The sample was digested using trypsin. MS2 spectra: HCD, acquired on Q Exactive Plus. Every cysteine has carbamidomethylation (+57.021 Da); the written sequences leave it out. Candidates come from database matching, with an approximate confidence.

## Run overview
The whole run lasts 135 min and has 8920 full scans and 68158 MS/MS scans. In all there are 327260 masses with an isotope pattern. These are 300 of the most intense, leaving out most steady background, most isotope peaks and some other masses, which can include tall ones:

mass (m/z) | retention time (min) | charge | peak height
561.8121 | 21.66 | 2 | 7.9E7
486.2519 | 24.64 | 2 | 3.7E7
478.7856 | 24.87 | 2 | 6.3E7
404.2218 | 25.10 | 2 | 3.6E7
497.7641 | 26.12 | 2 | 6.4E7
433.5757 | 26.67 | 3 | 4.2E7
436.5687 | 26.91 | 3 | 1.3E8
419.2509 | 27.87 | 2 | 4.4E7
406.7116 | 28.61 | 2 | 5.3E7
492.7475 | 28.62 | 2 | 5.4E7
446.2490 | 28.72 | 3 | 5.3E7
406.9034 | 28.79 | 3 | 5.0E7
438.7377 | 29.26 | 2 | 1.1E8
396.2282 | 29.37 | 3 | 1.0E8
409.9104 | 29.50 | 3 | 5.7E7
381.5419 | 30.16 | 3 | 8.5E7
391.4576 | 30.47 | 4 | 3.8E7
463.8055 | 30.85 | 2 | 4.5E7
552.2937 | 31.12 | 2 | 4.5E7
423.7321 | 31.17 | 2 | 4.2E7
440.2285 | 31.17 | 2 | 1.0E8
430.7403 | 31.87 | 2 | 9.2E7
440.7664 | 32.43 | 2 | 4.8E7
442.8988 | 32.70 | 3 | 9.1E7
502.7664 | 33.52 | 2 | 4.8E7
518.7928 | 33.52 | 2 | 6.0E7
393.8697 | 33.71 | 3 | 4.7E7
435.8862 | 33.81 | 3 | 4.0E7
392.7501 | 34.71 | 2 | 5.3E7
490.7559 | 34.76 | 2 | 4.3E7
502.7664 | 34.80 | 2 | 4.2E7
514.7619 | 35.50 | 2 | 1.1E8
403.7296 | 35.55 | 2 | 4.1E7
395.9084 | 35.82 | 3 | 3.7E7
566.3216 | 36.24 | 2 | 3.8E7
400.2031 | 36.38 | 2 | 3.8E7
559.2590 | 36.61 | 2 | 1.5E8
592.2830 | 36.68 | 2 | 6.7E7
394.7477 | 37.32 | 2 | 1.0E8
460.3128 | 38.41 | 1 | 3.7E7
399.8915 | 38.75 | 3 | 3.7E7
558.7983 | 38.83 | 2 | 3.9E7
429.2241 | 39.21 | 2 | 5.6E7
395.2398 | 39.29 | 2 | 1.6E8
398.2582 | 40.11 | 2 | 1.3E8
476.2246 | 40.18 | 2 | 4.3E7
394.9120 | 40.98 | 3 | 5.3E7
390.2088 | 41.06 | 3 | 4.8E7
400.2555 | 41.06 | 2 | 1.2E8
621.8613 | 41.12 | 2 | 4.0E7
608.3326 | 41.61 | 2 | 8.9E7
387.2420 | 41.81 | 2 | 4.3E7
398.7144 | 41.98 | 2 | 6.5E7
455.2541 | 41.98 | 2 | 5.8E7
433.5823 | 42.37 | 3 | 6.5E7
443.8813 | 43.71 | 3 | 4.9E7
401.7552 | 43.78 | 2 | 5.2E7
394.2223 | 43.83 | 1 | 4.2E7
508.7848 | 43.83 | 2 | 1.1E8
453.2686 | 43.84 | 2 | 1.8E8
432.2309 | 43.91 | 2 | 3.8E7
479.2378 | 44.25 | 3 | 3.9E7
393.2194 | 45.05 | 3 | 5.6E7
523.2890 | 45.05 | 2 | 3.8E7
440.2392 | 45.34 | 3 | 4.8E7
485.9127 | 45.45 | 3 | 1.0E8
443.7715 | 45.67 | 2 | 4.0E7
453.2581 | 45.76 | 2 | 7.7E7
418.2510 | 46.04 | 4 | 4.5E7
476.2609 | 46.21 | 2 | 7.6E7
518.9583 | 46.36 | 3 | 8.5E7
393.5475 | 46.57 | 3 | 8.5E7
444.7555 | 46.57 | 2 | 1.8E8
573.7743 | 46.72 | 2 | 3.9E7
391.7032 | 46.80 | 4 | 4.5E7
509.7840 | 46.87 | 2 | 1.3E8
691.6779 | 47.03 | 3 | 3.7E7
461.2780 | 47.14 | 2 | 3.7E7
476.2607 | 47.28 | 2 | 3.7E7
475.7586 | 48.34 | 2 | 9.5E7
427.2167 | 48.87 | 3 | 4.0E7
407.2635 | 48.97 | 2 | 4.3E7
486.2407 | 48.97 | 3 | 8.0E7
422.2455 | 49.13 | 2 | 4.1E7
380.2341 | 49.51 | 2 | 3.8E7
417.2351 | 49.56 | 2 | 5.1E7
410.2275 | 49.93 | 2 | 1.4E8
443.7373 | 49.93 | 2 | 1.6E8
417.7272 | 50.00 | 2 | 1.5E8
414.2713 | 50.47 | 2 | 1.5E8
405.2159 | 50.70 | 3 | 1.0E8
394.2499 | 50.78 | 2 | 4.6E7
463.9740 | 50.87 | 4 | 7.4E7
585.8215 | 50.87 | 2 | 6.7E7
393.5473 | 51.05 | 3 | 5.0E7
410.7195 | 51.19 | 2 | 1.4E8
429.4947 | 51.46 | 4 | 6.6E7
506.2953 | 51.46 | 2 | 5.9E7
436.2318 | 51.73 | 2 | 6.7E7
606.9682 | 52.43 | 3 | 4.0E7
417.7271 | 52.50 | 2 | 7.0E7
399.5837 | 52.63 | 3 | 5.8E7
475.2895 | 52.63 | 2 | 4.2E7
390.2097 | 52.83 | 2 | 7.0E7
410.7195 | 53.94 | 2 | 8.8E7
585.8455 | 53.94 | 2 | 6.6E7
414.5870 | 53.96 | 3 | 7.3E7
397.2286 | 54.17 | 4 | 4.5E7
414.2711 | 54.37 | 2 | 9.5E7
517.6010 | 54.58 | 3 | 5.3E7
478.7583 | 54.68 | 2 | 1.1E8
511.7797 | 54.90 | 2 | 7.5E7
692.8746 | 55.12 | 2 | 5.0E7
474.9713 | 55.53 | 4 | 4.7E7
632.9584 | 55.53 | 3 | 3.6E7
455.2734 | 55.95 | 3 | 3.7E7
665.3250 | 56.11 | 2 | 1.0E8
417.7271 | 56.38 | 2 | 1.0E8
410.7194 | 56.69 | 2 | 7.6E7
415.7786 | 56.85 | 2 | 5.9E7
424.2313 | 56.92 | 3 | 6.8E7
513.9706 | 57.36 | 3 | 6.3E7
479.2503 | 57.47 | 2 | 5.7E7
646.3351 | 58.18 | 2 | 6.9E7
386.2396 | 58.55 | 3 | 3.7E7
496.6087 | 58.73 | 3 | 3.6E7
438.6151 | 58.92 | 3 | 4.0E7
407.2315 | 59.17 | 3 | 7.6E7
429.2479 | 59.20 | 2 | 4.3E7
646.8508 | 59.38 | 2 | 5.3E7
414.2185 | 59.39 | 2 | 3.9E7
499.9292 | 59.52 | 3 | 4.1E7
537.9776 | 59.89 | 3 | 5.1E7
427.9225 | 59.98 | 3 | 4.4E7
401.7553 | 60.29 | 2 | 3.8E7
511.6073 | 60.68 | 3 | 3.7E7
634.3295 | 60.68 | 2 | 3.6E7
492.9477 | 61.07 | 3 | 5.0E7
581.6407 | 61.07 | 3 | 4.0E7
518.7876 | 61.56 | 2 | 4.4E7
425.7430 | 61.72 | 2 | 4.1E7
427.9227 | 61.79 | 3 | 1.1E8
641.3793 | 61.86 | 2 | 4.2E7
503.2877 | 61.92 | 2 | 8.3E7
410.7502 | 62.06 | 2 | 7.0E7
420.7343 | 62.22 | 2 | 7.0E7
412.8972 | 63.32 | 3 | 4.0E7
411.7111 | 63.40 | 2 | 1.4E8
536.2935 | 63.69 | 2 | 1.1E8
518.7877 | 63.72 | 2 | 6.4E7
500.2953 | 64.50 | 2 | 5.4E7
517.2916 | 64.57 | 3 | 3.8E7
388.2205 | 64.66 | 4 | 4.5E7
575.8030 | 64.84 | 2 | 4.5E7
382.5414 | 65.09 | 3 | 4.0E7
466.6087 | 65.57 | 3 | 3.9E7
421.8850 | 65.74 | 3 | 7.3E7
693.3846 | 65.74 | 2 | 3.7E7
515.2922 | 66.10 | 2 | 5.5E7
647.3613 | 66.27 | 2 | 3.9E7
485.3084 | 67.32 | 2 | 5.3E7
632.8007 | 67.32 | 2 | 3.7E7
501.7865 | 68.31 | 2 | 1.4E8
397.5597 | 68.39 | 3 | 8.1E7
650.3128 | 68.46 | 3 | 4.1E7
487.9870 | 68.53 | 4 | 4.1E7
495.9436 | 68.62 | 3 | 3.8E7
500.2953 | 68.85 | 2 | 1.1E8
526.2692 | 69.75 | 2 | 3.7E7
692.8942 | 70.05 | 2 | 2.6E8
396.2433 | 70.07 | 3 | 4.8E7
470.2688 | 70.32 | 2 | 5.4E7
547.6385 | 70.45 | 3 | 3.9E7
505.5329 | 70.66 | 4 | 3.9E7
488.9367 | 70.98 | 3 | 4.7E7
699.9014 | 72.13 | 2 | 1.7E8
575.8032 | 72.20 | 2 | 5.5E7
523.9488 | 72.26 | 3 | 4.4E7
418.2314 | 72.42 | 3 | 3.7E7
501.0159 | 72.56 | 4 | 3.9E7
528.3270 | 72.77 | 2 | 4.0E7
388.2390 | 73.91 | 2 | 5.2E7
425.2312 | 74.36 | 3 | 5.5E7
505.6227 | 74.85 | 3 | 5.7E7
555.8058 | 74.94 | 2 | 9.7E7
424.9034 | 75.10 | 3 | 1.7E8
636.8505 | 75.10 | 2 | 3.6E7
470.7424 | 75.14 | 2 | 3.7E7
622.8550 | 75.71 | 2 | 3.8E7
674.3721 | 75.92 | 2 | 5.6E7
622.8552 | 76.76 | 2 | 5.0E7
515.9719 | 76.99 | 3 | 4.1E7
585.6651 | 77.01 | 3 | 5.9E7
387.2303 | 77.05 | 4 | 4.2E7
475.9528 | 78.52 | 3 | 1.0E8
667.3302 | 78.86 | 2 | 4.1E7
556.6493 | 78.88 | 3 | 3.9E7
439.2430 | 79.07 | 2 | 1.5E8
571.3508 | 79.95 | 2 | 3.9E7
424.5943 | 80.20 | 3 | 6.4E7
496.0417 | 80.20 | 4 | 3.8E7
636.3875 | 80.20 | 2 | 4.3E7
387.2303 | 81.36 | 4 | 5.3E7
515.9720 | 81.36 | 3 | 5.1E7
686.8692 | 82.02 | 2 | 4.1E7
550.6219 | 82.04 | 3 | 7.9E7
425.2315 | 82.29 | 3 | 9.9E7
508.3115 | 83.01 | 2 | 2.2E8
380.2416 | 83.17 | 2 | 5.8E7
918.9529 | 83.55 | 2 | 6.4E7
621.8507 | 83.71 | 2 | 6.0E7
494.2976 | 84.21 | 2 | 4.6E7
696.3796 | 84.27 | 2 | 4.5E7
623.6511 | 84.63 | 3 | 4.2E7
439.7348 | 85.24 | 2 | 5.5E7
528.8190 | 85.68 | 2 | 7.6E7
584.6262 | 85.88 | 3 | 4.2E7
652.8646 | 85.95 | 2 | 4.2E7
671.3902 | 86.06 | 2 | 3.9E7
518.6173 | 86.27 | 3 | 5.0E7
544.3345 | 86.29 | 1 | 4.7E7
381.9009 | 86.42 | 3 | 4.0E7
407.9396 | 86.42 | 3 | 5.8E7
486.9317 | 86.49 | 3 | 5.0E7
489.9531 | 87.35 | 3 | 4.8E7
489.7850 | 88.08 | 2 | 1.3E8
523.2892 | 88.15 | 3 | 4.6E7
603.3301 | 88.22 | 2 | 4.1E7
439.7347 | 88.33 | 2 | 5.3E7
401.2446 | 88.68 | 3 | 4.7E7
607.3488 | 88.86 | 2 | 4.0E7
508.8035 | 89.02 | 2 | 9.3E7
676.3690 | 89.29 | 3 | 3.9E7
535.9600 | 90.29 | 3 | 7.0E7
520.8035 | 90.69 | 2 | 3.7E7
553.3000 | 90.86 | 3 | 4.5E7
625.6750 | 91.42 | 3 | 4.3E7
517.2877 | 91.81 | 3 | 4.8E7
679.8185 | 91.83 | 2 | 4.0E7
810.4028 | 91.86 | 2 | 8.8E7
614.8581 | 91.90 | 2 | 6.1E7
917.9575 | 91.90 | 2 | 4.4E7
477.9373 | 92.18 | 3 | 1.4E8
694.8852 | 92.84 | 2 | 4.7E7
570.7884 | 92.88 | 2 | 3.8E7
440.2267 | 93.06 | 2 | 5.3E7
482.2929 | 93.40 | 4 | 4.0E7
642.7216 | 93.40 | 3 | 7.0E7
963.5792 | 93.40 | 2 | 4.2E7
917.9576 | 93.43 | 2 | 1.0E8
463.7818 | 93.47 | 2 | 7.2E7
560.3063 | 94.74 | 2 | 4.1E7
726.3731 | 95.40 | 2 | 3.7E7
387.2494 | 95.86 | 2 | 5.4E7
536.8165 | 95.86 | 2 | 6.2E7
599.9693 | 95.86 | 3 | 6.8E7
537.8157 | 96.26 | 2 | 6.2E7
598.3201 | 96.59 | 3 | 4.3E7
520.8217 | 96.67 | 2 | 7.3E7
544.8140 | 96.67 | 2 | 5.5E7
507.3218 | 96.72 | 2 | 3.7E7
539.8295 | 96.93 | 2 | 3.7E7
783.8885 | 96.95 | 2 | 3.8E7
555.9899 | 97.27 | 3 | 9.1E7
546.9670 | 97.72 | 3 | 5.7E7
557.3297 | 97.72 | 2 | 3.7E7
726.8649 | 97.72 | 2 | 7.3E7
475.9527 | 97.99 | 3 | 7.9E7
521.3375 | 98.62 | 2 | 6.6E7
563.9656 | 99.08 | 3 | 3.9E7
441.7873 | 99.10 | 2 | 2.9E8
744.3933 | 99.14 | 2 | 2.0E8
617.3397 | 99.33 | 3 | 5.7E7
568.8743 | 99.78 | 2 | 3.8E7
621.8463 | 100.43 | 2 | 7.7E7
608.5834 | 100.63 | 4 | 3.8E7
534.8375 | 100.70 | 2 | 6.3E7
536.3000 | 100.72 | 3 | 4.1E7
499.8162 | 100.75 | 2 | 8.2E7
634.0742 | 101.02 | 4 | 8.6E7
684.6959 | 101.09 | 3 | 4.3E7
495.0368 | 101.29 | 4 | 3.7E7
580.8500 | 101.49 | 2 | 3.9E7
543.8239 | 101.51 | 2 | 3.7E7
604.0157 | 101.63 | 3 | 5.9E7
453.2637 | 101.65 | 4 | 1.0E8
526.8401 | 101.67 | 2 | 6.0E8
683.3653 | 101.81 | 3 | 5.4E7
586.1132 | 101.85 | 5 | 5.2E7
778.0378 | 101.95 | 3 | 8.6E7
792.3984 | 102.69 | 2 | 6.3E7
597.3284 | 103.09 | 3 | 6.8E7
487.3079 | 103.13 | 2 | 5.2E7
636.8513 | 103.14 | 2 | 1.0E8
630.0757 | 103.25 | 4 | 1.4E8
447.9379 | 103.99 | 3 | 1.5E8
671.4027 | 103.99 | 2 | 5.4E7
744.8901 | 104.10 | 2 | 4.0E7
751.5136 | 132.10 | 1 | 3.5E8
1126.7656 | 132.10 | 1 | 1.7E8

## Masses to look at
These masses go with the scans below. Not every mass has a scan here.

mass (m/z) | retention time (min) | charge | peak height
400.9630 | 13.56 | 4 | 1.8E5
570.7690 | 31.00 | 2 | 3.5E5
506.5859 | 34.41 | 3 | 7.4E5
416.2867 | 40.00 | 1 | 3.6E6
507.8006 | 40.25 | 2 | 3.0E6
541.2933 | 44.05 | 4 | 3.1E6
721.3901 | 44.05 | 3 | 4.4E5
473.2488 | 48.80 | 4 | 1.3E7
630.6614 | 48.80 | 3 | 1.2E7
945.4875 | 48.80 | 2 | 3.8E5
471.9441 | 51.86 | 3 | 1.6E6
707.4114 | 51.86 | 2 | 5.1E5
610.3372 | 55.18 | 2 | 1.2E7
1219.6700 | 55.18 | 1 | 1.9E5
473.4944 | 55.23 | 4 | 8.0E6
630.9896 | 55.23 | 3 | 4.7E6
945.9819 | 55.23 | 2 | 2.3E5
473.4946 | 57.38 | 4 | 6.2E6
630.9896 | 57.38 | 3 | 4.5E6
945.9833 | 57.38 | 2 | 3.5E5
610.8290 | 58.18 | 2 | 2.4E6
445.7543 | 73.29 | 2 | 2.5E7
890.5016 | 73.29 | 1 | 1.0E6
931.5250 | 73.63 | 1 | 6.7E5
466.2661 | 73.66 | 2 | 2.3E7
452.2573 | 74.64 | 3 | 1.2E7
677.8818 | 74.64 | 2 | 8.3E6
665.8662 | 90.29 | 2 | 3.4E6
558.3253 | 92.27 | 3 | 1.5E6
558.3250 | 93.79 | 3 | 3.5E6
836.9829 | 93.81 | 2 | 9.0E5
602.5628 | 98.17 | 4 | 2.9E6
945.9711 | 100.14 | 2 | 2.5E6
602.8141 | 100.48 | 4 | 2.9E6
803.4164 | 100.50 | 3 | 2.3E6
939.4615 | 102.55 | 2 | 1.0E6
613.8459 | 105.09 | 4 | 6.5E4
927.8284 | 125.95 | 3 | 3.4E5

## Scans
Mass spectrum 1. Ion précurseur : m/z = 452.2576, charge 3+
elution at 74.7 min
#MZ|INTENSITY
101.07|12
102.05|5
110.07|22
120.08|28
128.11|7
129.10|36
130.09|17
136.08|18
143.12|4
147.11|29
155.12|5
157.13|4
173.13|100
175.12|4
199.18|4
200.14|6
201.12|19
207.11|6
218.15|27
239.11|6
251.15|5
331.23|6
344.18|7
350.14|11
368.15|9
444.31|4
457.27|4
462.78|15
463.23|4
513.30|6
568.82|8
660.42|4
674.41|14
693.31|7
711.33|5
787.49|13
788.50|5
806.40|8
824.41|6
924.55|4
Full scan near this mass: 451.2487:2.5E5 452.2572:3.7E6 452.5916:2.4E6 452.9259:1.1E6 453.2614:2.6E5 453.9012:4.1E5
Fragment ions: y1 at 147.11 | y2 at 218.15 | y3 at 331.23 | y4 at 444.31 | y6 at 674.41 | y7 at 787.49 | y8 at 924.55 | y8++ at 462.78 | y9++ at 513.30 | b2 at 201.12 | y1-H2O at 129.10 | y1-NH3 at 130.09 | y2-H2O at 200.14 | y10-H2O++ at 568.82 | a2 at 173.13 | int TH at 239.11 | int HL at 251.15 | int LTE at 344.18 | int ETH-H2O at 350.14 | int ETH at 368.15 | int LTEL at 457.27 | imm. E at 102.05 | imm. H at 110.07
Best hit: TVETHLTELIAK
Reliability: 99%

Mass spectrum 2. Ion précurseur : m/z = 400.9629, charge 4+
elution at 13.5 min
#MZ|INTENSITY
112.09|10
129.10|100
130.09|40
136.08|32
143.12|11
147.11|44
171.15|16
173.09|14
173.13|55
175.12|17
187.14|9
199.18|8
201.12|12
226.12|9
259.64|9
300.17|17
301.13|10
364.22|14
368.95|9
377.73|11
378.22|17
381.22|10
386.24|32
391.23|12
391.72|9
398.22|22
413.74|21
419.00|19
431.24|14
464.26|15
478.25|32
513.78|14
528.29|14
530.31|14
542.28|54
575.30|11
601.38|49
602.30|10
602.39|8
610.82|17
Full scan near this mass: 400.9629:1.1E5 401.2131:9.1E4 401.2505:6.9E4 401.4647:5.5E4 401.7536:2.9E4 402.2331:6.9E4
Fragment ions: y1 at 147.11 | y3 at 381.22 | y4++ at 259.64 | y5 at 575.30 | b7++ at 378.22 | b8++ at 413.74 | b9++ at 478.25 | b10++ at 513.78 | b11++ at 542.28 | b12++ at 610.82 | y1-H2O at 129.10 | y1-NH3 at 130.09 | y2-NH3 at 201.12 | b12-NH3++ at 602.30 | imm. R-NH3 at 112.09 | imm. Y at 136.08
Best hit: RASRVNAAEAGHYAK
Reliability: 99%

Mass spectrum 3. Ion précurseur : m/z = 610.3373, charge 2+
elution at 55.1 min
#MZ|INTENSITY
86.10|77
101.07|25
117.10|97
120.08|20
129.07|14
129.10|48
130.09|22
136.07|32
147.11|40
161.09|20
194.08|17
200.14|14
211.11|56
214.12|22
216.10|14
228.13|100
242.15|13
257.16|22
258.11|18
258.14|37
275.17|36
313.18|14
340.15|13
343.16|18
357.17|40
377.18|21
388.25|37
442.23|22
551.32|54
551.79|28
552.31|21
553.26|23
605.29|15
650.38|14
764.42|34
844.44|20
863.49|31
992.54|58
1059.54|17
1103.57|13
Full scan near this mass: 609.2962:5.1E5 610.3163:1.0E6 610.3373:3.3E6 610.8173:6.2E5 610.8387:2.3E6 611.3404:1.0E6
Fragment ions: y1 at 147.11 | y2 at 275.17 | y3 at 388.25 | y4 at 551.32 | y5 at 650.38 | y6 at 764.42 | y7 at 863.49 | y8 at 992.54 | b2 at 228.13 | b3 at 357.17 | y1-H2O at 129.10 | y1-NH3 at 130.09 | y2-H2O at 257.16 | y2-NH3 at 258.14 | y9-NH3 at 1103.57 | y9-H2O++ at 551.79 | b2-NH3 at 211.11 | b3-NH3 at 340.15 | b5-NH3 at 553.26 | a2 at 200.14 | int VN at 214.12 | int IQ at 242.15 | int QE at 258.11 | int VNV at 313.18 | int EVN at 343.16 | int NVY at 377.18 | int EVNV at 442.23 | imm. L/I at 86.10 | imm. Q at 101.07 | imm. Y at 136.07
Best hit: VQEVNVYIQK
Reliability: 99%

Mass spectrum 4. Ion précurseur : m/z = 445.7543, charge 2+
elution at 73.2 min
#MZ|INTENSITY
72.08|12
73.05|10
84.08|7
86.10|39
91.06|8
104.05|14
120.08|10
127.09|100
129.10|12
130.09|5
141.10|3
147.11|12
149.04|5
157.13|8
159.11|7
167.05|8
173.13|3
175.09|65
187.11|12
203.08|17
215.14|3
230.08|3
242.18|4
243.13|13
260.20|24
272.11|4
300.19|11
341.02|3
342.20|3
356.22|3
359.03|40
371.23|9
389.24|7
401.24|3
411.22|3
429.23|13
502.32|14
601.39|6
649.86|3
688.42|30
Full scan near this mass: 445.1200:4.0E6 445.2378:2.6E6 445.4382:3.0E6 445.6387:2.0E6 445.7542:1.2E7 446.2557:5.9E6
Fragment ions: y1 at 147.11 | y2 at 260.20 | y3 at 389.24 | y4 at 502.32 | y5 at 601.39 | y6 at 688.42 | b2 at 203.08 | y1-H2O at 129.10 | y1-NH3 at 130.09 | y2-H2O at 242.18 | y3-H2O at 371.23 | b3-H2O at 272.11 | a2 at 175.09 | int SV-CO at 159.11 | int SV at 187.11 | int LE-CO at 215.14 | int LE at 243.13 | int SVL at 300.19 | int VLE at 342.20 | int LEL at 356.22 | int SVLE at 429.23 | imm. V at 72.08 | imm. K-NH3 at 84.08 | imm. L/I at 86.10 | imm. M at 104.05
Best hit: AMSVLELK
Reliability: 99%

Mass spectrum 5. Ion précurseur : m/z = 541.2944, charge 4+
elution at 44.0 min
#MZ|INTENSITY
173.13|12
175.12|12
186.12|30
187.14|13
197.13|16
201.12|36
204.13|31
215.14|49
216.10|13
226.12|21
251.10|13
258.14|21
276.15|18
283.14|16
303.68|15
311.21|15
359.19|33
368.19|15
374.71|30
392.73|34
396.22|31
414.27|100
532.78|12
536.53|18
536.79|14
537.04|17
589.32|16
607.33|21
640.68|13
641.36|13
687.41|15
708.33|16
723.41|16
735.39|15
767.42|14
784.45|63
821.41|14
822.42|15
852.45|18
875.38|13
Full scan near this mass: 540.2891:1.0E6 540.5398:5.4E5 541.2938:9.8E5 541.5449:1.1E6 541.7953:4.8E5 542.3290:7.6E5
Fragment ions: y2 at 276.15 | y6 at 687.41 | y7 at 784.45 | y7++ at 392.73 | y17+++ at 640.68 | b5 at 607.33 | b6 at 735.39 | y2-H2O at 258.14 | y7-NH3 at 767.42 | b5-H2O at 589.32 | b6-H2O++ at 359.19 | a2 at 215.14 | precursor-H2O++++ at 536.79 | precursor-NH3++++ at 537.04 | int GK at 186.12 | int PAN at 283.14 | int PANI at 396.22
Best hit: EIARHQLESEGKPANIIEK
Reliability: 90%

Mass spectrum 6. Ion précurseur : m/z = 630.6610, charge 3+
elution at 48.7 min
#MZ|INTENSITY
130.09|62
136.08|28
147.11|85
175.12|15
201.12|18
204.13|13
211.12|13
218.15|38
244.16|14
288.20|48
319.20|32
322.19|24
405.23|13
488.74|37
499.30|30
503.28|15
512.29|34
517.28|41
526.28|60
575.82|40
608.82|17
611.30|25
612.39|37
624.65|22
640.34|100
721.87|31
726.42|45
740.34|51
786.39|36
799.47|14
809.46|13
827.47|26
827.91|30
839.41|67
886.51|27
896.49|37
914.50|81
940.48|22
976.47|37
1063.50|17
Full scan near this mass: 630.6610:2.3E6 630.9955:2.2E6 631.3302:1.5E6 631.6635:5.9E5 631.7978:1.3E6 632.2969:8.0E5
Fragment ions: y1 at 147.11 | y2 at 218.15 | y3 at 319.20 | y5 at 611.30 | y6 at 740.34 | y7 at 839.41 | y8 at 976.47 | y8++ at 488.74 | y9 at 1063.50 | b5 at 499.30 | b6 at 612.39 | b7 at 726.42 | b8 at 827.47 | b9 at 914.50 | b10++ at 526.28 | b11++ at 575.82 | b12++ at 640.34 | b13++ at 721.87 | b14++ at 786.39 | y1-NH3 at 130.09 | y2-NH3 at 201.12 | b2-NH3 at 211.12 | b8-H2O at 809.46 | b8-H2O++ at 405.23 | b9-H2O at 896.49 | b10-H2O++ at 517.28 | b15-H2O++ at 827.91 | a8 at 799.47 | a9 at 886.51 | precursor-H2O+++ at 624.65 | imm. Y at 136.08
Best hit: ARGITINTSHVEYETAK
Reliability: 99%

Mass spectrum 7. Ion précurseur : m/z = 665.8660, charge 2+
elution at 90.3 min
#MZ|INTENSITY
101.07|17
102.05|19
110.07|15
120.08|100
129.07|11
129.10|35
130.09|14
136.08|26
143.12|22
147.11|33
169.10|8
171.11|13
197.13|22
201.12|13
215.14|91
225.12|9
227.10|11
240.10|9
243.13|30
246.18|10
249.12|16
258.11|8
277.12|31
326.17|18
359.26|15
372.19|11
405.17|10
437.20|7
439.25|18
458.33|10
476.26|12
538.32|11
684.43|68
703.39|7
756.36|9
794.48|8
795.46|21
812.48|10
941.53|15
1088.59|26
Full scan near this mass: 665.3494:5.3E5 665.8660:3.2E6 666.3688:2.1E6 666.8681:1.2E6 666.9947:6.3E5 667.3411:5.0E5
Fragment ions: y1 at 147.11 | y2 at 246.18 | y3 at 359.26 | y4 at 458.33 | y6 at 684.43 | y7 at 812.48 | y8 at 941.53 | y9 at 1088.59 | b2 at 243.13 | y1-H2O at 129.10 | y1-NH3 at 130.09 | y7-H2O at 794.48 | y7-NH3 at 795.46 | b2-H2O at 225.12 | b3-H2O at 372.19 | a1 at 102.05 | a2 at 215.14 | int PE at 227.10 | int EQ-H2O at 240.10 | int FE-CO at 249.12 | int EQ at 258.11 | int FE at 277.12 | int PEV at 326.17 | int FEQ at 405.17 | int PEVL at 439.25 | int PEVLV at 538.32 | imm. Q at 101.07 | imm. F at 120.08
Best hit: EIFEQPEVLVK
Reliability: 99%

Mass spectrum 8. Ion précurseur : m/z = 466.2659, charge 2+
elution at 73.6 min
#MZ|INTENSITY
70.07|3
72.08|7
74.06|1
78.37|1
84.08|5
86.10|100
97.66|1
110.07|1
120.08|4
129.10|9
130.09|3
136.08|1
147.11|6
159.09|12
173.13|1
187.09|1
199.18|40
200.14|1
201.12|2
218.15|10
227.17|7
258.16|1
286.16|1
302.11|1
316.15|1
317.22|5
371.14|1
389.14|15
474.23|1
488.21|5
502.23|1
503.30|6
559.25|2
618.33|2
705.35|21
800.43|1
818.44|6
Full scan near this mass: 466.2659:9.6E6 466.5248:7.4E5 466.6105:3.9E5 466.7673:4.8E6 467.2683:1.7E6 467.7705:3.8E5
Fragment ions: y1 at 147.11 | y2 at 218.15 | y3 at 317.22 | y4 at 503.30 | y5 at 618.33 | y6 at 705.35 | y7 at 818.44 | b2 at 227.17 | y1-H2O at 129.10 | y1-NH3 at 130.09 | y2-H2O at 200.14 | y2-NH3 at 201.12 | y7-H2O at 800.43 | a2 at 199.18 | int WV-CO at 258.16 | int WV at 286.16 | int DW at 302.11 | int LSD at 316.15 | int SDW-H2O at 371.14 | int SDW at 389.14 | int SDWV at 488.21 | int LSDW at 502.23 | imm. V at 72.08 | imm. K-NH3 at 84.08 | imm. L/I at 86.10 | imm. W at 159.09
Best hit: LLSDWVAK
Reliability: 99%

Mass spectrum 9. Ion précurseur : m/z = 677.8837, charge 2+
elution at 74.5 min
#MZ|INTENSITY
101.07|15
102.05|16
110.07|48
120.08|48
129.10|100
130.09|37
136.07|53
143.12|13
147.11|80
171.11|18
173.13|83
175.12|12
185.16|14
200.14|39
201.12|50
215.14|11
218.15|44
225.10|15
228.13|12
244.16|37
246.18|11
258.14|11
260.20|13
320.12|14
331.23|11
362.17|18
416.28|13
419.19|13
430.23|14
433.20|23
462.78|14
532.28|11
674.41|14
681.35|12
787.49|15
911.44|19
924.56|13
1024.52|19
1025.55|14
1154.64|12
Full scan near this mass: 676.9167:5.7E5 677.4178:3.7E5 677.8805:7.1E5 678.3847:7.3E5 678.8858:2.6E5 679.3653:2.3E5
Same neutral mass as scan 1, at another charge and at about the same time. Recurring here: that scan's b2, y1, y2, y3, y6, y7 and y8++.
Fragment ions: y1 at 147.11 | y2 at 218.15 | y3 at 331.23 | y6 at 674.41 | y7 at 787.49 | y8++ at 462.78 | y10 at 1154.64 | b2 at 201.12 | b6 at 681.35 | b8 at 911.44 | b9 at 1024.52 | y1-H2O at 129.10 | y1-NH3 at 130.09 | y2-H2O at 200.14 | a2 at 173.13 | int LT at 215.14 | imm. E at 102.05 | imm. H at 110.07
Best hit: TVETHLTELIAK
Reliability: 99%

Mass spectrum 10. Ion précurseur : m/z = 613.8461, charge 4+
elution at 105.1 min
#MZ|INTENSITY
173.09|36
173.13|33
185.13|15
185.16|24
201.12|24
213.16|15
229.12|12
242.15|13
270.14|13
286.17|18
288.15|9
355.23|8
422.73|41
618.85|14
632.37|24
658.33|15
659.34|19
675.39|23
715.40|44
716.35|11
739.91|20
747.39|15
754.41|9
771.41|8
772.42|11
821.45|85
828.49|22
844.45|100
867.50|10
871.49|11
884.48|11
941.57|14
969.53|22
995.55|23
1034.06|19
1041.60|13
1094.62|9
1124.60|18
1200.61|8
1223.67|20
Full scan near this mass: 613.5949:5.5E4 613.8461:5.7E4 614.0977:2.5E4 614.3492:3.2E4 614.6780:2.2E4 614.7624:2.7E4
Fragment ions: y11 at 1200.61 | y16++ at 884.48 | y18++ at 969.53 | y19++ at 1034.06 | b2 at 173.09 | b3 at 286.17
Best hit: TAIVEGLAQRIVNGEVPDSLKNK as its M+1 isotope
Reliability: 90%

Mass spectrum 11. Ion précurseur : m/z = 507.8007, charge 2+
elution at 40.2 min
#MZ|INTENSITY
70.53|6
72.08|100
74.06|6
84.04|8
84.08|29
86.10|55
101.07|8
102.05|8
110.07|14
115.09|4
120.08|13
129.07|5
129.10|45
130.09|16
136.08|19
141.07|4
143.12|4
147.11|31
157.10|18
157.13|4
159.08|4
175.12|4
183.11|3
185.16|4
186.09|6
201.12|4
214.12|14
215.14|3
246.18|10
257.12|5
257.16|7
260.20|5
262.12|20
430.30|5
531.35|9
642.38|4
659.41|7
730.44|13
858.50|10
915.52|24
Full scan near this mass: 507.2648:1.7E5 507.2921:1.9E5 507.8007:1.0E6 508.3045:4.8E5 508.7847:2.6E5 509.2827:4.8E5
Fragment ions: y1 at 147.11 | y2 at 260.20 | y4 at 430.30 | y5 at 531.35 | y6 at 659.41 | y7 at 730.44 | y9 at 858.50 | y10 at 915.52 | b2 at 157.10 | b3 at 214.12 | y1-NH3 at 130.09 | y6-NH3 at 642.38 | a2 at 129.10 | int GA at 129.07 | int TG-H2O at 141.07 | int TG at 159.08 | int GGA at 186.09 | int GGAA at 257.12 | imm. V at 72.08 | imm. T at 74.06 | imm. Q-NH3 at 84.04 | imm. K-NH3 at 84.08 | imm. L/I at 86.10 | imm. Q at 101.07
Best hit: VGGAAQTGLIK
Reliability: 99%

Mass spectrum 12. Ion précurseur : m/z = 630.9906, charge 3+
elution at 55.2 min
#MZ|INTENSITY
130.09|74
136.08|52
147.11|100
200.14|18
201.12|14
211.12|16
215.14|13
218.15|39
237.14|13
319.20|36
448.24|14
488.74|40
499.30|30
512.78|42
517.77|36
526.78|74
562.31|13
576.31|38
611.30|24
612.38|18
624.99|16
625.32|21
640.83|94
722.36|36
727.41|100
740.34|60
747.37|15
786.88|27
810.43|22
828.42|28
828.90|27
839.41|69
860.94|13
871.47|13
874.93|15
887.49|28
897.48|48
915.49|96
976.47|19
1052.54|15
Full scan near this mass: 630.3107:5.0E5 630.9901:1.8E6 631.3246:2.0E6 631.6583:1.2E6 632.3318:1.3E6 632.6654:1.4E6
Against scan 6, the neutral mass is about 0.99 Da heavier. Recurring here: scan 6's y1, y2, y3, y5, y6, y7, y8 and y8++. Moved by the same mass, divided by the ion's charge: scan 6's b7 to 727.41, b9 to 915.49, b10++ to 526.78, b11++ to 576.31, b12++ to 640.83.
Fragment ions: y1 at 147.11 | y2 at 218.15 | y3 at 319.20 | y4 at 448.24 | y5 at 611.30 | y6 at 740.34 | y7 at 839.41 | y8 at 976.47 | y8++ at 488.74 | b5 at 499.30 | b6 at 612.38 | b7 at 727.41 | b9 at 915.49 | b10 at 1052.54 | b10++ at 526.78 | b11++ at 576.31 | b12++ at 640.83 | b13++ at 722.36 | b14++ at 786.88 | y1-NH3 at 130.09 | y2-H2O at 200.14 | y2-NH3 at 201.12 | b2-NH3 at 211.12 | b9-H2O at 897.48 | b10-H2O++ at 517.77 | a9 at 887.49 | precursor-H2O+++ at 624.99 | precursor-NH3+++ at 625.32 | int IT at 215.14 | int HV at 237.14 | imm. Y at 136.08
Best hit: ARGITIN(deam)TSHVEYETAK
Reliability: 99%

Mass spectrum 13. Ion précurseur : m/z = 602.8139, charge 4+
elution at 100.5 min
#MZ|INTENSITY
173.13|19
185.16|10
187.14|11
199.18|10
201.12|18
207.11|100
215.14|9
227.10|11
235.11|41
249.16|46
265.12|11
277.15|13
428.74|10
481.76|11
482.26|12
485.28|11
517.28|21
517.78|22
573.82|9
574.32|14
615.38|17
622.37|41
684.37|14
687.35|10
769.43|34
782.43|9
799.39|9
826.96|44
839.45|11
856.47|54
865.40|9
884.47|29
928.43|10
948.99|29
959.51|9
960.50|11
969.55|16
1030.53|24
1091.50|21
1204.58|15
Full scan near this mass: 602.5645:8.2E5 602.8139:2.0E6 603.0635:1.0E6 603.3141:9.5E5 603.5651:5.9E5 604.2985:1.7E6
Fragment ions: y5 at 622.37 | y6 at 769.43 | y7 at 856.47 | y7++ at 428.74 | y8 at 969.55 | y8++ at 485.28 | y14++ at 826.96 | y15++ at 884.47 | y16++ at 948.99 | y17++ at 1030.53 | y17+++ at 687.35 | b2 at 235.11 | y7-NH3 at 839.45 | a2 at 207.11 | int LS-CO at 173.13 | int LS at 201.12 | int PE at 227.10 | int YI-CO at 249.16 | int YI at 277.15
Best hit: AYIYEDLRSTPELSFGVRYK as its M+1 isotope
Reliability: 90%

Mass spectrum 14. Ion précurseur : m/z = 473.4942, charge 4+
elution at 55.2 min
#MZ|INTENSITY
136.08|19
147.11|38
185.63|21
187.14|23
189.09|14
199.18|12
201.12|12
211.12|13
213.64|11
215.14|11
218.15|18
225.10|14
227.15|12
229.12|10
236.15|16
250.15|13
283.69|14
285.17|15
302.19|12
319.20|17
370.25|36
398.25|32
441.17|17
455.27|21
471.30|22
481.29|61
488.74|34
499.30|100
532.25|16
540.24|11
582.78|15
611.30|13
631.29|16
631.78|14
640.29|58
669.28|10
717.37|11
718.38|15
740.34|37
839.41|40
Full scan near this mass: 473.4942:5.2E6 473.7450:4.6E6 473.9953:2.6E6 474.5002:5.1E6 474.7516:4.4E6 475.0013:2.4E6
Same neutral mass as scan 12, at another charge and at about the same time. Recurring here: that scan's b5, y1, y2, y3, y5, y6, y7 and y8++.
Fragment ions: y1 at 147.11 | y2 at 218.15 | y3 at 319.20 | y5 at 611.30 | y6 at 740.34 | y7 at 839.41 | y8++ at 488.74 | y9++ at 532.25 | y10++ at 582.78 | y11++ at 640.29 | b3 at 285.17 | b4 at 398.25 | b5 at 499.30 | b5++ at 250.15 | y2-NH3 at 201.12 | y11-H2O++ at 631.29 | y11-NH3++ at 631.78 | b2-NH3 at 211.12 | b5-H2O at 481.29 | a4 at 370.25 | a5 at 471.30 | int IT-CO at 187.14 | int TS at 189.09 | int IT at 215.14 | int SH at 225.10 | int IN(deam) at 229.12 | int N(deam)TSH at 441.17 | imm. Y at 136.08
Best hit: ARGITIN(deam)TSHVEYETAK
Reliability: 98%

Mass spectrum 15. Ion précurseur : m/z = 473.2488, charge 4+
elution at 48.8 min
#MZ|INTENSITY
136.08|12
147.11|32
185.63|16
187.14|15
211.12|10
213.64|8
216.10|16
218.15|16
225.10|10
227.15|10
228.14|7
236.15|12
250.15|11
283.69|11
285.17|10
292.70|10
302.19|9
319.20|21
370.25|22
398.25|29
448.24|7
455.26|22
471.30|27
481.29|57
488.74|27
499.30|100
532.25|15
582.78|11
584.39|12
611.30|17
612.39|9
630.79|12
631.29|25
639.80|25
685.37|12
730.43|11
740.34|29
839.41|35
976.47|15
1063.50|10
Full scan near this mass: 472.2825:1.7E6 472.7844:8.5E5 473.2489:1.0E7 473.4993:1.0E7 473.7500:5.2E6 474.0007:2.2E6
Same neutral mass as scan 6, at another charge and at about the same time. The peaks in common include that scan's y2, y3, y5, y6, y7, y8, y8++ and y9.
Fragment ions: y1 at 147.11 | y2 at 218.15 | y3 at 319.20 | y4 at 448.24 | y5 at 611.30 | y6 at 740.34 | y7 at 839.41 | y8 at 976.47 | y8++ at 488.74 | y9 at 1063.50 | y9++ at 532.25 | y10++ at 582.78 | y11++ at 639.80 | b2 at 228.14 | b3 at 285.17 | b4 at 398.25 | b5 at 499.30 | b5++ at 250.15 | y11-H2O++ at 630.79 | y11-NH3++ at 631.29 | b2-NH3 at 211.12 | b5-H2O at 481.29 | a4 at 370.25 | a5 at 471.30 | int NT at 216.10 | int SH at 225.10 | imm. Y at 136.08
Best hit: ARGITINTSHVEYETAK
Reliability: 99%

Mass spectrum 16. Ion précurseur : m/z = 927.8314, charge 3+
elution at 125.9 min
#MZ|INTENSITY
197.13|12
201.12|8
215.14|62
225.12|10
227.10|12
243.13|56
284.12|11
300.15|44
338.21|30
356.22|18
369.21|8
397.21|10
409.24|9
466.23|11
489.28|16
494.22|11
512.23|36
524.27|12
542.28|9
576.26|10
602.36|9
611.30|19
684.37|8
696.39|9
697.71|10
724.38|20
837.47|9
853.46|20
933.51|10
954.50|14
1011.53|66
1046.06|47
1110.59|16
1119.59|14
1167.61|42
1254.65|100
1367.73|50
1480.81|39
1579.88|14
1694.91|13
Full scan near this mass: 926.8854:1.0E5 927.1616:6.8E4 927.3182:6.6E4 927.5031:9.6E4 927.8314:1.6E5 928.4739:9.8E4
Fragment ions: y5 at 489.28 | y6 at 602.36 | y9 at 853.46 | y10 at 954.50 | y11 at 1011.53 | y12 at 1110.59 | y13 at 1167.61 | y14 at 1254.65 | y15 at 1367.73 | y15++ at 684.37 | y16 at 1480.81 | y17 at 1579.88 | y18 at 1694.91 | y22++ at 1046.06 | y23++ at 1119.59 | b2 at 243.13 | b3 at 356.22 | b5 at 542.28 | b2-H2O at 225.12 | b3-H2O at 338.21 | b4-H2O at 409.24 | b5-H2O at 524.27 | a2 at 215.14 | int IS at 201.12 | int PE at 227.10 | int PEG at 284.12 | int LAD at 300.15 | int PEGL at 397.21 | int PEGLD at 512.23 | int PEGLDV at 611.30
Best hit: EILADFPEGLDVLISGVGTGGHLSGVAR as its M+2 isotope
Reliability: 99%

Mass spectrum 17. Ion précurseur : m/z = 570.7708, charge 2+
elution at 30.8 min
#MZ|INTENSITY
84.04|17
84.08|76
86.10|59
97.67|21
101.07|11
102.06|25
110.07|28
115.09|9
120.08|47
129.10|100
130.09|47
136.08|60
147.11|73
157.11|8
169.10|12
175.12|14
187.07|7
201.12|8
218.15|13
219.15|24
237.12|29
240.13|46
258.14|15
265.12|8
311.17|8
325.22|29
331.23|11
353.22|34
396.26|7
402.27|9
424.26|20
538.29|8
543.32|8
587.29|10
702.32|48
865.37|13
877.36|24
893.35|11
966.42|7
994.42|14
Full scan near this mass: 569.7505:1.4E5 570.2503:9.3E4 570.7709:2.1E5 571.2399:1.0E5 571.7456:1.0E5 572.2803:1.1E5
Fragment ions: y1 at 147.11 | b5 at 587.29 | b6 at 702.32 | b8 at 994.42 | y1-H2O at 129.10 | y1-NH3 at 130.09 | y2-H2O at 258.14 | y8-H2O at 966.42 | imm. E-H2O at 84.04 | imm. K-NH3 at 84.08 | imm. E at 102.06 | imm. F at 120.08 | imm. Y at 136.08
Best hit: RFPADDYEK
Reliability: 90%

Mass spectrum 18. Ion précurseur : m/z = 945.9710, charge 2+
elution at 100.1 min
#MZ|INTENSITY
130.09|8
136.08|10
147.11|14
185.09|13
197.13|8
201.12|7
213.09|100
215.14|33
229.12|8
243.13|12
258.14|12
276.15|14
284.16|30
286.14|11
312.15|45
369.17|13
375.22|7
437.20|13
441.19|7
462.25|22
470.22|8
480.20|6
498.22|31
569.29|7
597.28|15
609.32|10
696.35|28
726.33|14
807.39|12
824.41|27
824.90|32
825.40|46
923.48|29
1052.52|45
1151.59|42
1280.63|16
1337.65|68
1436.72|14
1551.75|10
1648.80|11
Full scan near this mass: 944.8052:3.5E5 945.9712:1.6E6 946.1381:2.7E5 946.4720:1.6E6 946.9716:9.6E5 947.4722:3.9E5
Fragment ions: none made
Best hit: unidentified

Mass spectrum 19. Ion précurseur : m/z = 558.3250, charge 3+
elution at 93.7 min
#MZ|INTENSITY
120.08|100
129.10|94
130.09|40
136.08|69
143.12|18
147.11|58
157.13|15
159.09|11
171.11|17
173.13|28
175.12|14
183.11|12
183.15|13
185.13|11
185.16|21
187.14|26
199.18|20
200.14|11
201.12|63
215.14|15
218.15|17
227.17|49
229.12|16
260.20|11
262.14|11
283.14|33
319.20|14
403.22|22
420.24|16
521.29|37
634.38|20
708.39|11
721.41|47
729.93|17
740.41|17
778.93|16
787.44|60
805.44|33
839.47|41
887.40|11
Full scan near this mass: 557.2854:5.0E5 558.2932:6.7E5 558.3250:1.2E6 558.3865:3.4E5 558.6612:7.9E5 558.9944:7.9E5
Fragment ions: y1 at 147.11 | y2 at 218.15 | y3 at 319.20 | y4 at 420.24 | y5 at 521.29 | y6 at 634.38 | y7 at 721.41 | y14++ at 729.93 | y15++ at 787.44 | b8 at 839.47 | y1-H2O at 129.10 | y1-NH3 at 130.09 | y2-H2O at 200.14 | y2-NH3 at 201.12 | y15-NH3++ at 778.93 | b7-NH3 at 708.39 | int GL-CO at 143.12 | int AL-CO at 157.13 | int GL at 171.11 | int AL at 185.13 | int IT-CO at 187.14 | int IT at 215.14
Best hit: VDALRGLNISITTTAK
Reliability: 99%

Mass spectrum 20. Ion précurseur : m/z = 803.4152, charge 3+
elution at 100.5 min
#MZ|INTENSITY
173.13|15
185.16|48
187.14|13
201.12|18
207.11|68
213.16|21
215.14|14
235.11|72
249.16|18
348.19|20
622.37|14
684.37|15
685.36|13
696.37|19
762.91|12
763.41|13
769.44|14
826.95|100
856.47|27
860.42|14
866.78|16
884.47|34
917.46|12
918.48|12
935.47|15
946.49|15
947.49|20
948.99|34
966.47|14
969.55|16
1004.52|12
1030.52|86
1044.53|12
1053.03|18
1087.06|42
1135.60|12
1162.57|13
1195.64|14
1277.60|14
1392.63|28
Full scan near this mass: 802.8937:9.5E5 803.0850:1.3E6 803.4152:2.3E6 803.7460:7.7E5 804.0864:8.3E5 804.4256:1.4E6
Fragment ions: y5 at 622.37 | y6 at 769.44 | y7 at 856.47 | y8 at 969.55 | y10 at 1195.64 | y14++ at 826.95 | y15++ at 884.47 | y16++ at 948.99 | y17++ at 1030.52 | y18++ at 1087.06 | b2 at 235.11 | b3 at 348.19 | a2 at 207.11 | int LS-CO at 173.13 | int LS at 201.12
Best hit: AYIYEDLRSTPELSFGVRYK as its M+1 isotope
Reliability: 99%

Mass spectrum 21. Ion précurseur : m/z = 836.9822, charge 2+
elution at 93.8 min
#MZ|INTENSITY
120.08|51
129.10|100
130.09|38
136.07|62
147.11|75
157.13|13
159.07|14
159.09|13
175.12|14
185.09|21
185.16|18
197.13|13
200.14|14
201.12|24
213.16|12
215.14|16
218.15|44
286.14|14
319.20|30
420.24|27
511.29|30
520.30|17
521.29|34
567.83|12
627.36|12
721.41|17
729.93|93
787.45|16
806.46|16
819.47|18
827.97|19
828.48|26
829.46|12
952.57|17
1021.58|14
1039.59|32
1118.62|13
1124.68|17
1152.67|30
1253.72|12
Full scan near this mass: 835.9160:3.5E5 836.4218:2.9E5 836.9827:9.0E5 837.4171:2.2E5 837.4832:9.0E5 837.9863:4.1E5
The same neutral mass as scan 19, at another charge and at about the same time. The peaks in common include that scan's y1, y2, y3, y4, y5, y7, y14++ and y15++.
Fragment ions: y1 at 147.11 | y2 at 218.15 | y3 at 319.20 | y4 at 420.24 | y5 at 521.29 | y7 at 721.41 | y11 at 1118.62 | y14++ at 729.93 | y15++ at 787.45 | b3 at 286.14 | b9 at 952.57 | b10 at 1039.59 | b10++ at 520.30 | b11 at 1152.67 | b12 at 1253.72 | b12++ at 627.36 | y1-H2O at 129.10 | y1-NH3 at 130.09 | y2-H2O at 200.14 | y2-NH3 at 201.12 | b10-H2O at 1021.58 | b10-H2O++ at 511.29 | b11-H2O++ at 567.83 | precursor-H2O++ at 827.97 | precursor-NH3++ at 828.48 | int IT-H2O at 197.13 | int IT at 215.14
Best hit: VDALRGLNISITTTAK
Reliability: 99%

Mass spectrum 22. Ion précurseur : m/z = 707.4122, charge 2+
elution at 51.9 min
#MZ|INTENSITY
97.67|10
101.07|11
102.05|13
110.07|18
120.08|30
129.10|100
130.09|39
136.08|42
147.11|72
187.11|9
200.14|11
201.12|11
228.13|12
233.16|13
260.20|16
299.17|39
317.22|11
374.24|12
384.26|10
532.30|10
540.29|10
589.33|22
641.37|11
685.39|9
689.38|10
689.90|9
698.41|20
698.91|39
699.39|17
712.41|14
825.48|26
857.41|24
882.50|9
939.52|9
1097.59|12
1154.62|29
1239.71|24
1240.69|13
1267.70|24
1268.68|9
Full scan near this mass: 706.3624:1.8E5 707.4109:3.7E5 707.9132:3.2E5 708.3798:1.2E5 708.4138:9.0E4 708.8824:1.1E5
Fragment ions: y1 at 147.11 | y2 at 260.20 | y3 at 317.22 | y4 at 374.24 | y6 at 532.30 | y7 at 589.33 | b6 at 641.37 | b7 at 712.41 | b8 at 825.48 | b9 at 882.50 | b10 at 939.52 | b12 at 1097.59 | b13 at 1154.62 | b14 at 1267.70 | y1-H2O at 129.10 | y1-NH3 at 130.09 | y8-NH3 at 685.39 | y14-H2O at 1239.71 | y14-NH3 at 1240.69 | b12-H2O++ at 540.29 | precursor-H2O++ at 698.41 | precursor-NH3++ at 698.91 | int LGG at 228.13 | int ALGG at 299.17 | imm. Q at 101.07
Best hit: RAITAQALGGTGGLK
Reliability: 99%

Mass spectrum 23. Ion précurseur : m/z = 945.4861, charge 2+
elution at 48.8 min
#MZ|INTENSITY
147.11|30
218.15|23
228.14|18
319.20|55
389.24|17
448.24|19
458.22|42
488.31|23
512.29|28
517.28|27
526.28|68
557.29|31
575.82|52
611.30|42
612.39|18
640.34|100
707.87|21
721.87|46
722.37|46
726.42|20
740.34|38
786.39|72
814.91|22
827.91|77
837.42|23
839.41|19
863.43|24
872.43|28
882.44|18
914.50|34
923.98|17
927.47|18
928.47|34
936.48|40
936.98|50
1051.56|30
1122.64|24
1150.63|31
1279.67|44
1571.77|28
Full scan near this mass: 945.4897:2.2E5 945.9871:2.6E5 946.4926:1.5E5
The same neutral mass as scan 6, at another charge and at about the same time. Recurring here: scan 6's b13++, b14++, y1, y2, y3, y5, y6 and y7.
Fragment ions: y1 at 147.11 | y2 at 218.15 | y3 at 319.20 | y4 at 448.24 | y5 at 611.30 | y6 at 740.34 | y7 at 839.41 | b2 at 228.14 | b6 at 612.39 | b7 at 726.42 | b9 at 914.50 | b10 at 1051.56 | b10++ at 526.28 | b11 at 1150.63 | b11++ at 575.82 | b12 at 1279.67 | b12++ at 640.34 | b13++ at 721.87 | b14 at 1571.77 | b14++ at 786.39 | b16++ at 872.43 | b10-H2O++ at 517.28 | b15-H2O++ at 827.91 | b16-H2O++ at 863.43 | a11 at 1122.64 | precursor-H2O++ at 936.48 | precursor-NH3++ at 936.98
Best hit: ARGITINTSHVEYETAK
Reliability: 99%

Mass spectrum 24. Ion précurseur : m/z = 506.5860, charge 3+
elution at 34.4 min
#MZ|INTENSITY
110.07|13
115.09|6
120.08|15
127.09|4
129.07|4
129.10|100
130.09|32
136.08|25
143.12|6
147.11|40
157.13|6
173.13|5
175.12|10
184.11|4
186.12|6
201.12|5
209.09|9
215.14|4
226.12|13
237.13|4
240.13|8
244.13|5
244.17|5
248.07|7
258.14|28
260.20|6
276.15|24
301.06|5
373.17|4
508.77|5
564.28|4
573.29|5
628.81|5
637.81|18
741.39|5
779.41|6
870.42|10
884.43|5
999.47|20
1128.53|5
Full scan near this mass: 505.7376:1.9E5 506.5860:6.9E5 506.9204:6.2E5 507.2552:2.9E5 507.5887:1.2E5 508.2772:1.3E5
Fragment ions: y1 at 147.11 | y2 at 276.15 | y9++ at 508.77 | y10++ at 573.29 | y11++ at 637.81 | b2 at 244.13 | b3 at 373.17 | b10++ at 564.28 | y1-H2O at 129.10 | y1-NH3 at 130.09 | y2-H2O at 258.14 | y11-H2O++ at 628.81 | b2-H2O at 226.12
Best hit: DKEELRN(deam)LAGN(deam)EK
Reliability: 90%

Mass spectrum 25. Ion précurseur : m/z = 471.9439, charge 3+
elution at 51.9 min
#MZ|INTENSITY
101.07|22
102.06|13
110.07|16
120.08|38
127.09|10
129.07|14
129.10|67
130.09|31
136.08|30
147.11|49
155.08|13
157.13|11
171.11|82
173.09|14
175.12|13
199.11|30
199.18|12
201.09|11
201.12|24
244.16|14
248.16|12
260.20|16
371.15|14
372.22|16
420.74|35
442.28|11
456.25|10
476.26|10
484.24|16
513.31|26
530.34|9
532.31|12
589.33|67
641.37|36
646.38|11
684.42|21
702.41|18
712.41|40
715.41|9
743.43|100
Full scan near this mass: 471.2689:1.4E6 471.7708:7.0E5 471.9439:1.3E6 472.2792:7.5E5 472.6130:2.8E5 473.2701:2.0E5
Same neutral mass as scan 22, in a different charge state and at about the same time. Recurring here: that scan's b6, b7, y1, y2, y6 and y7.
Fragment ions: y1 at 147.11 | y2 at 260.20 | y6 at 532.31 | y7 at 589.33 | y8 at 702.41 | b4 at 442.28 | b5 at 513.31 | b6 at 641.37 | b7 at 712.41 | y1-H2O at 129.10 | y1-NH3 at 130.09 | b5-H2O++ at 248.16 | a7 at 684.42 | imm. Q at 101.07
Best hit: RAITAQALGGTGGLK
Reliability: 99%

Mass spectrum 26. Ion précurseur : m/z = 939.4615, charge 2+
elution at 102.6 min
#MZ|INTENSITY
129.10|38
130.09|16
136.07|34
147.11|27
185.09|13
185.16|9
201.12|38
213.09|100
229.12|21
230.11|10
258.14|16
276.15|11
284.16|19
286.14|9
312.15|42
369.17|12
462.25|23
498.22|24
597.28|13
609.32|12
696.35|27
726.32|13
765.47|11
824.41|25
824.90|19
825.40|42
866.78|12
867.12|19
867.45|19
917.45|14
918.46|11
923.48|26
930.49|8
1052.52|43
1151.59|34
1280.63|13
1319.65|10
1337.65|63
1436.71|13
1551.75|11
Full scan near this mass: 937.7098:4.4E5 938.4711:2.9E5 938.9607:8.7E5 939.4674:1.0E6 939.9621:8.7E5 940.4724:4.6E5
Fragment ions: y1 at 147.11 | y2 at 276.15 | y4 at 462.25 | y5 at 609.32 | y6 at 696.35 | y7 at 824.41 | y8 at 923.48 | y9 at 1052.52 | y10 at 1151.59 | y11 at 1280.63 | y12 at 1337.65 | y13 at 1436.71 | y14 at 1551.75 | y15++ at 824.90 | b2 at 229.12 | b6 at 597.28 | b7 at 726.32 | y1-H2O at 129.10 | y1-NH3 at 130.09 | y2-H2O at 258.14 | a2 at 201.12 | int PD-CO at 185.09 | int PD at 213.09 | int VGE at 286.14 | int PDV at 312.15 | int PDVG at 369.17 | int PDVGE at 498.22 | y15++ M+1 at 825.40
Best hit: DLPDVGEVEVQSFSVEK as its M+1 isotope
Reliability: 99%

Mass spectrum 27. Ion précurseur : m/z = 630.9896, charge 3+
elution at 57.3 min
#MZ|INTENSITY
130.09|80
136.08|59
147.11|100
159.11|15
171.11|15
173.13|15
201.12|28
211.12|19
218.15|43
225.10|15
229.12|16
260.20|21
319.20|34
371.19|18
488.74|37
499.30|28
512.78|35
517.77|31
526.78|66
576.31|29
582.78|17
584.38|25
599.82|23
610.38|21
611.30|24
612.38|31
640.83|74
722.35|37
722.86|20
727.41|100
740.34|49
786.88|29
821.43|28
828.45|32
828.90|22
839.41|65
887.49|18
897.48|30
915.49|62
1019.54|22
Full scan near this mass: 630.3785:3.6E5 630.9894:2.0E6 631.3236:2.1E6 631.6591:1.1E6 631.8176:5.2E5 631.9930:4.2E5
Same neutral mass as scan 14, at another charge, but 2 min later. The peaks in common include that scan's y1, y2, y3, y5, y6, y7, y8++ and y10++.
Fragment ions: y1 at 147.11 | y2 at 218.15 | y3 at 319.20 | y5 at 611.30 | y6 at 740.34 | y7 at 839.41 | y8++ at 488.74 | y10++ at 582.78 | b5 at 499.30 | b6 at 612.38 | b7 at 727.41 | b8 at 828.45 | b9 at 915.49 | b10++ at 526.78 | b11++ at 576.31 | b12++ at 640.83 | b14++ at 786.88 | y1-NH3 at 130.09 | y2-NH3 at 201.12 | b2-NH3 at 211.12 | b9-H2O at 897.48 | b10-H2O++ at 517.77 | a6 at 584.38 | a9 at 887.49 | int GI at 171.11 | int SH at 225.10 | int IN(deam) at 229.12 | imm. Y at 136.08
Best hit: ARGITIN(deam)TSHVEYETAK
Reliability: 99%

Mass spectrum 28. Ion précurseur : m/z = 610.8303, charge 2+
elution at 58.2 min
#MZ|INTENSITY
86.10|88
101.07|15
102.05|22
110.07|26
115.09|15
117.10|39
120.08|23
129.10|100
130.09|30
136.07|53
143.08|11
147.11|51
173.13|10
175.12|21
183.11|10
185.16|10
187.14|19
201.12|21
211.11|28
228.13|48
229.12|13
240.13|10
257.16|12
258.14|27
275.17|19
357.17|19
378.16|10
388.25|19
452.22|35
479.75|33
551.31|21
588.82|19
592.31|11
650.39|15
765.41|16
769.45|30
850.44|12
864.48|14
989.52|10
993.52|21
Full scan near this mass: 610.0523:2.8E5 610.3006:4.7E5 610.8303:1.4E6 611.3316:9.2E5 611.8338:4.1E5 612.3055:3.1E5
Relative to scan 3, this peptide measures about 0.99 Da heavier. Recurring here: scan 3's b2, b3, y1, y2, y3, y4 and y5. Moved by the same mass: that scan's y6 to 765.41, y7 to 864.48, y8 to 993.52.
Fragment ions: y1 at 147.11 | y2 at 275.17 | y3 at 388.25 | y4 at 551.31 | y5 at 650.39 | y6 at 765.41 | y7 at 864.48 | y8 at 993.52 | b2 at 228.13 | b3 at 357.17 | y1-H2O at 129.10 | y1-NH3 at 130.09 | y2-H2O at 257.16 | y2-NH3 at 258.14 | b2-NH3 at 211.11 | int EV-CO at 201.12 | int EV at 229.12 | int N(deam)VY at 378.16 | imm. L/I at 86.10 | imm. Q at 101.07 | imm. E at 102.05 | imm. Y at 136.07
Best hit: VQEVN(deam)VYIQK
Reliability: 99%

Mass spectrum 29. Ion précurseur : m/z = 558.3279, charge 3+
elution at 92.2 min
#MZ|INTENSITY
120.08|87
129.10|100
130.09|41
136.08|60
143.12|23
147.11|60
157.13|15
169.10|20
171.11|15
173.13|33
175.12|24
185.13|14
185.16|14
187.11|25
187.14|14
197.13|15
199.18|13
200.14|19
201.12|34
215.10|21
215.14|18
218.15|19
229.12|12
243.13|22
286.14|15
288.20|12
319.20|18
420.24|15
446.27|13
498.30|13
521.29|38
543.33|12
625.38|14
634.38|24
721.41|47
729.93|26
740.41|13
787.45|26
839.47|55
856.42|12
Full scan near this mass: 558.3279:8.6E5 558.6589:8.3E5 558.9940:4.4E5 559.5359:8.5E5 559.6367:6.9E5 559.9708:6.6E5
Same precursor as scan 19. Shared peaks include that scan's y2, y3, y4, y5, y6, y7, y14++ and y15++.
Fragment ions: y1 at 147.11 | y2 at 218.15 | y3 at 319.20 | y4 at 420.24 | y5 at 521.29 | y6 at 634.38 | y7 at 721.41 | y14++ at 729.93 | y15++ at 787.45 | b2 at 215.10 | b3 at 286.14 | b8 at 839.47 | y1-H2O at 129.10 | y1-NH3 at 130.09 | y2-H2O at 200.14 | y2-NH3 at 201.12 | a2 at 187.11 | int GL-CO at 143.12 | int AL-CO at 157.13 | int GL at 171.11 | int AL at 185.13 | int IT-CO at 187.14 | int IT-H2O at 197.13 | int IT at 215.14
Best hit: VDALRGLNISITTTAK
Reliability: 90%

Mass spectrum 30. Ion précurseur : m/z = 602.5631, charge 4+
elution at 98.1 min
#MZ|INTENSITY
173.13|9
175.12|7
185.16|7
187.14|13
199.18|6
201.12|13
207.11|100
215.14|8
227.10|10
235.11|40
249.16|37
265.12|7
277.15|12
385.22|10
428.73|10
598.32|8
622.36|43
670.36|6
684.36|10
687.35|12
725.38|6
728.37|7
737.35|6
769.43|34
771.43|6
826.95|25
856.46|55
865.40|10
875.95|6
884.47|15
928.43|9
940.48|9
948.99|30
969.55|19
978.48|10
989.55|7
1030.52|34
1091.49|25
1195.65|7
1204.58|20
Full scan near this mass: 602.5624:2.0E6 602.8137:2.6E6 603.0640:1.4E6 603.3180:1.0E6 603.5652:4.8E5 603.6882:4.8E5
Fragment ions: y5 at 622.36 | y6 at 769.43 | y6++ at 385.22 | y7 at 856.46 | y7++ at 428.73 | y8 at 969.55 | y10 at 1195.65 | y10++ at 598.32 | y14++ at 826.95 | y15++ at 884.47 | y16++ at 948.99 | y17++ at 1030.52 | y17+++ at 687.35 | b2 at 235.11 | y15-NH3++ at 875.95 | y16-NH3++ at 940.48 | a2 at 207.11 | int LS-CO at 173.13 | int LS at 201.12 | int PE at 227.10 | int YI-CO at 249.16 | int YI at 277.15
Best hit: AYIYEDLRSTPELSFGVRYK
Reliability: 99%

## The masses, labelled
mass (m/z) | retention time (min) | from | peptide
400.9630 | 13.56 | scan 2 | RASRVNAAEAGHYAK
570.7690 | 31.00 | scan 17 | RFPADDYEK
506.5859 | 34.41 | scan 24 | DKEELRN(deam)LAGN(deam)EK
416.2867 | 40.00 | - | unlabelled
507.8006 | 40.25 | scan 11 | VGGAAQTGLIK
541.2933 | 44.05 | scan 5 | EIARHQLESEGKPANIIEK
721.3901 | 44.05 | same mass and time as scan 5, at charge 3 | EIARHQLESEGKPANIIEK
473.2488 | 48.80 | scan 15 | ARGITINTSHVEYETAK
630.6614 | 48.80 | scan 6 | ARGITINTSHVEYETAK
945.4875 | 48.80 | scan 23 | ARGITINTSHVEYETAK
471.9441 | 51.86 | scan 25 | RAITAQALGGTGGLK
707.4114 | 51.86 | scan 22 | RAITAQALGGTGGLK
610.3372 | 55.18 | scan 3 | VQEVNVYIQK
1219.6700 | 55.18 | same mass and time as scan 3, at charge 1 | VQEVNVYIQK
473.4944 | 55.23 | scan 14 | ARGITIN(deam)TSHVEYETAK
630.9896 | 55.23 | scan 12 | ARGITIN(deam)TSHVEYETAK
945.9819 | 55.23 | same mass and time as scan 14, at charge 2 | ARGITIN(deam)TSHVEYETAK
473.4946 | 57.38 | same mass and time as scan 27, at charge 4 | ARGITIN(deam)TSHVEYETAK
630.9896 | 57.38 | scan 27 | ARGITIN(deam)TSHVEYETAK
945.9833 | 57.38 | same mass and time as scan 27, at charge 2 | ARGITIN(deam)TSHVEYETAK
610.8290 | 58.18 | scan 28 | VQEVN(deam)VYIQK
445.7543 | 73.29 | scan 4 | AMSVLELK
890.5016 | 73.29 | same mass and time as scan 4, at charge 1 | AMSVLELK
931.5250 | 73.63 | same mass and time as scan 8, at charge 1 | LLSDWVAK
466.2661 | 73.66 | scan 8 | LLSDWVAK
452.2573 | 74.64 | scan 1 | TVETHLTELIAK
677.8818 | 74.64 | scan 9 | TVETHLTELIAK
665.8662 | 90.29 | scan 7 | EIFEQPEVLVK
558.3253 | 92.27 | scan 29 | VDALRGLNISITTTAK
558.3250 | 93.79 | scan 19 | VDALRGLNISITTTAK
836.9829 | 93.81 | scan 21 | VDALRGLNISITTTAK
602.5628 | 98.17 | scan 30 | AYIYEDLRSTPELSFGVRYK
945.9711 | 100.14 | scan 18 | unlabelled
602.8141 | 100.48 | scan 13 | AYIYEDLRSTPELSFGVRYK as its M+1 isotope
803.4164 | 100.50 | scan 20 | AYIYEDLRSTPELSFGVRYK as its M+1 isotope
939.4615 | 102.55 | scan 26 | DLPDVGEVEVQSFSVEK as its M+1 isotope
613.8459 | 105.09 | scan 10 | TAIVEGLAQRIVNGEVPDSLKNK as its M+1 isotope
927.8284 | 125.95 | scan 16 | EILADFPEGLDVLISGVGTGGHLSGVAR as its M+2 isotope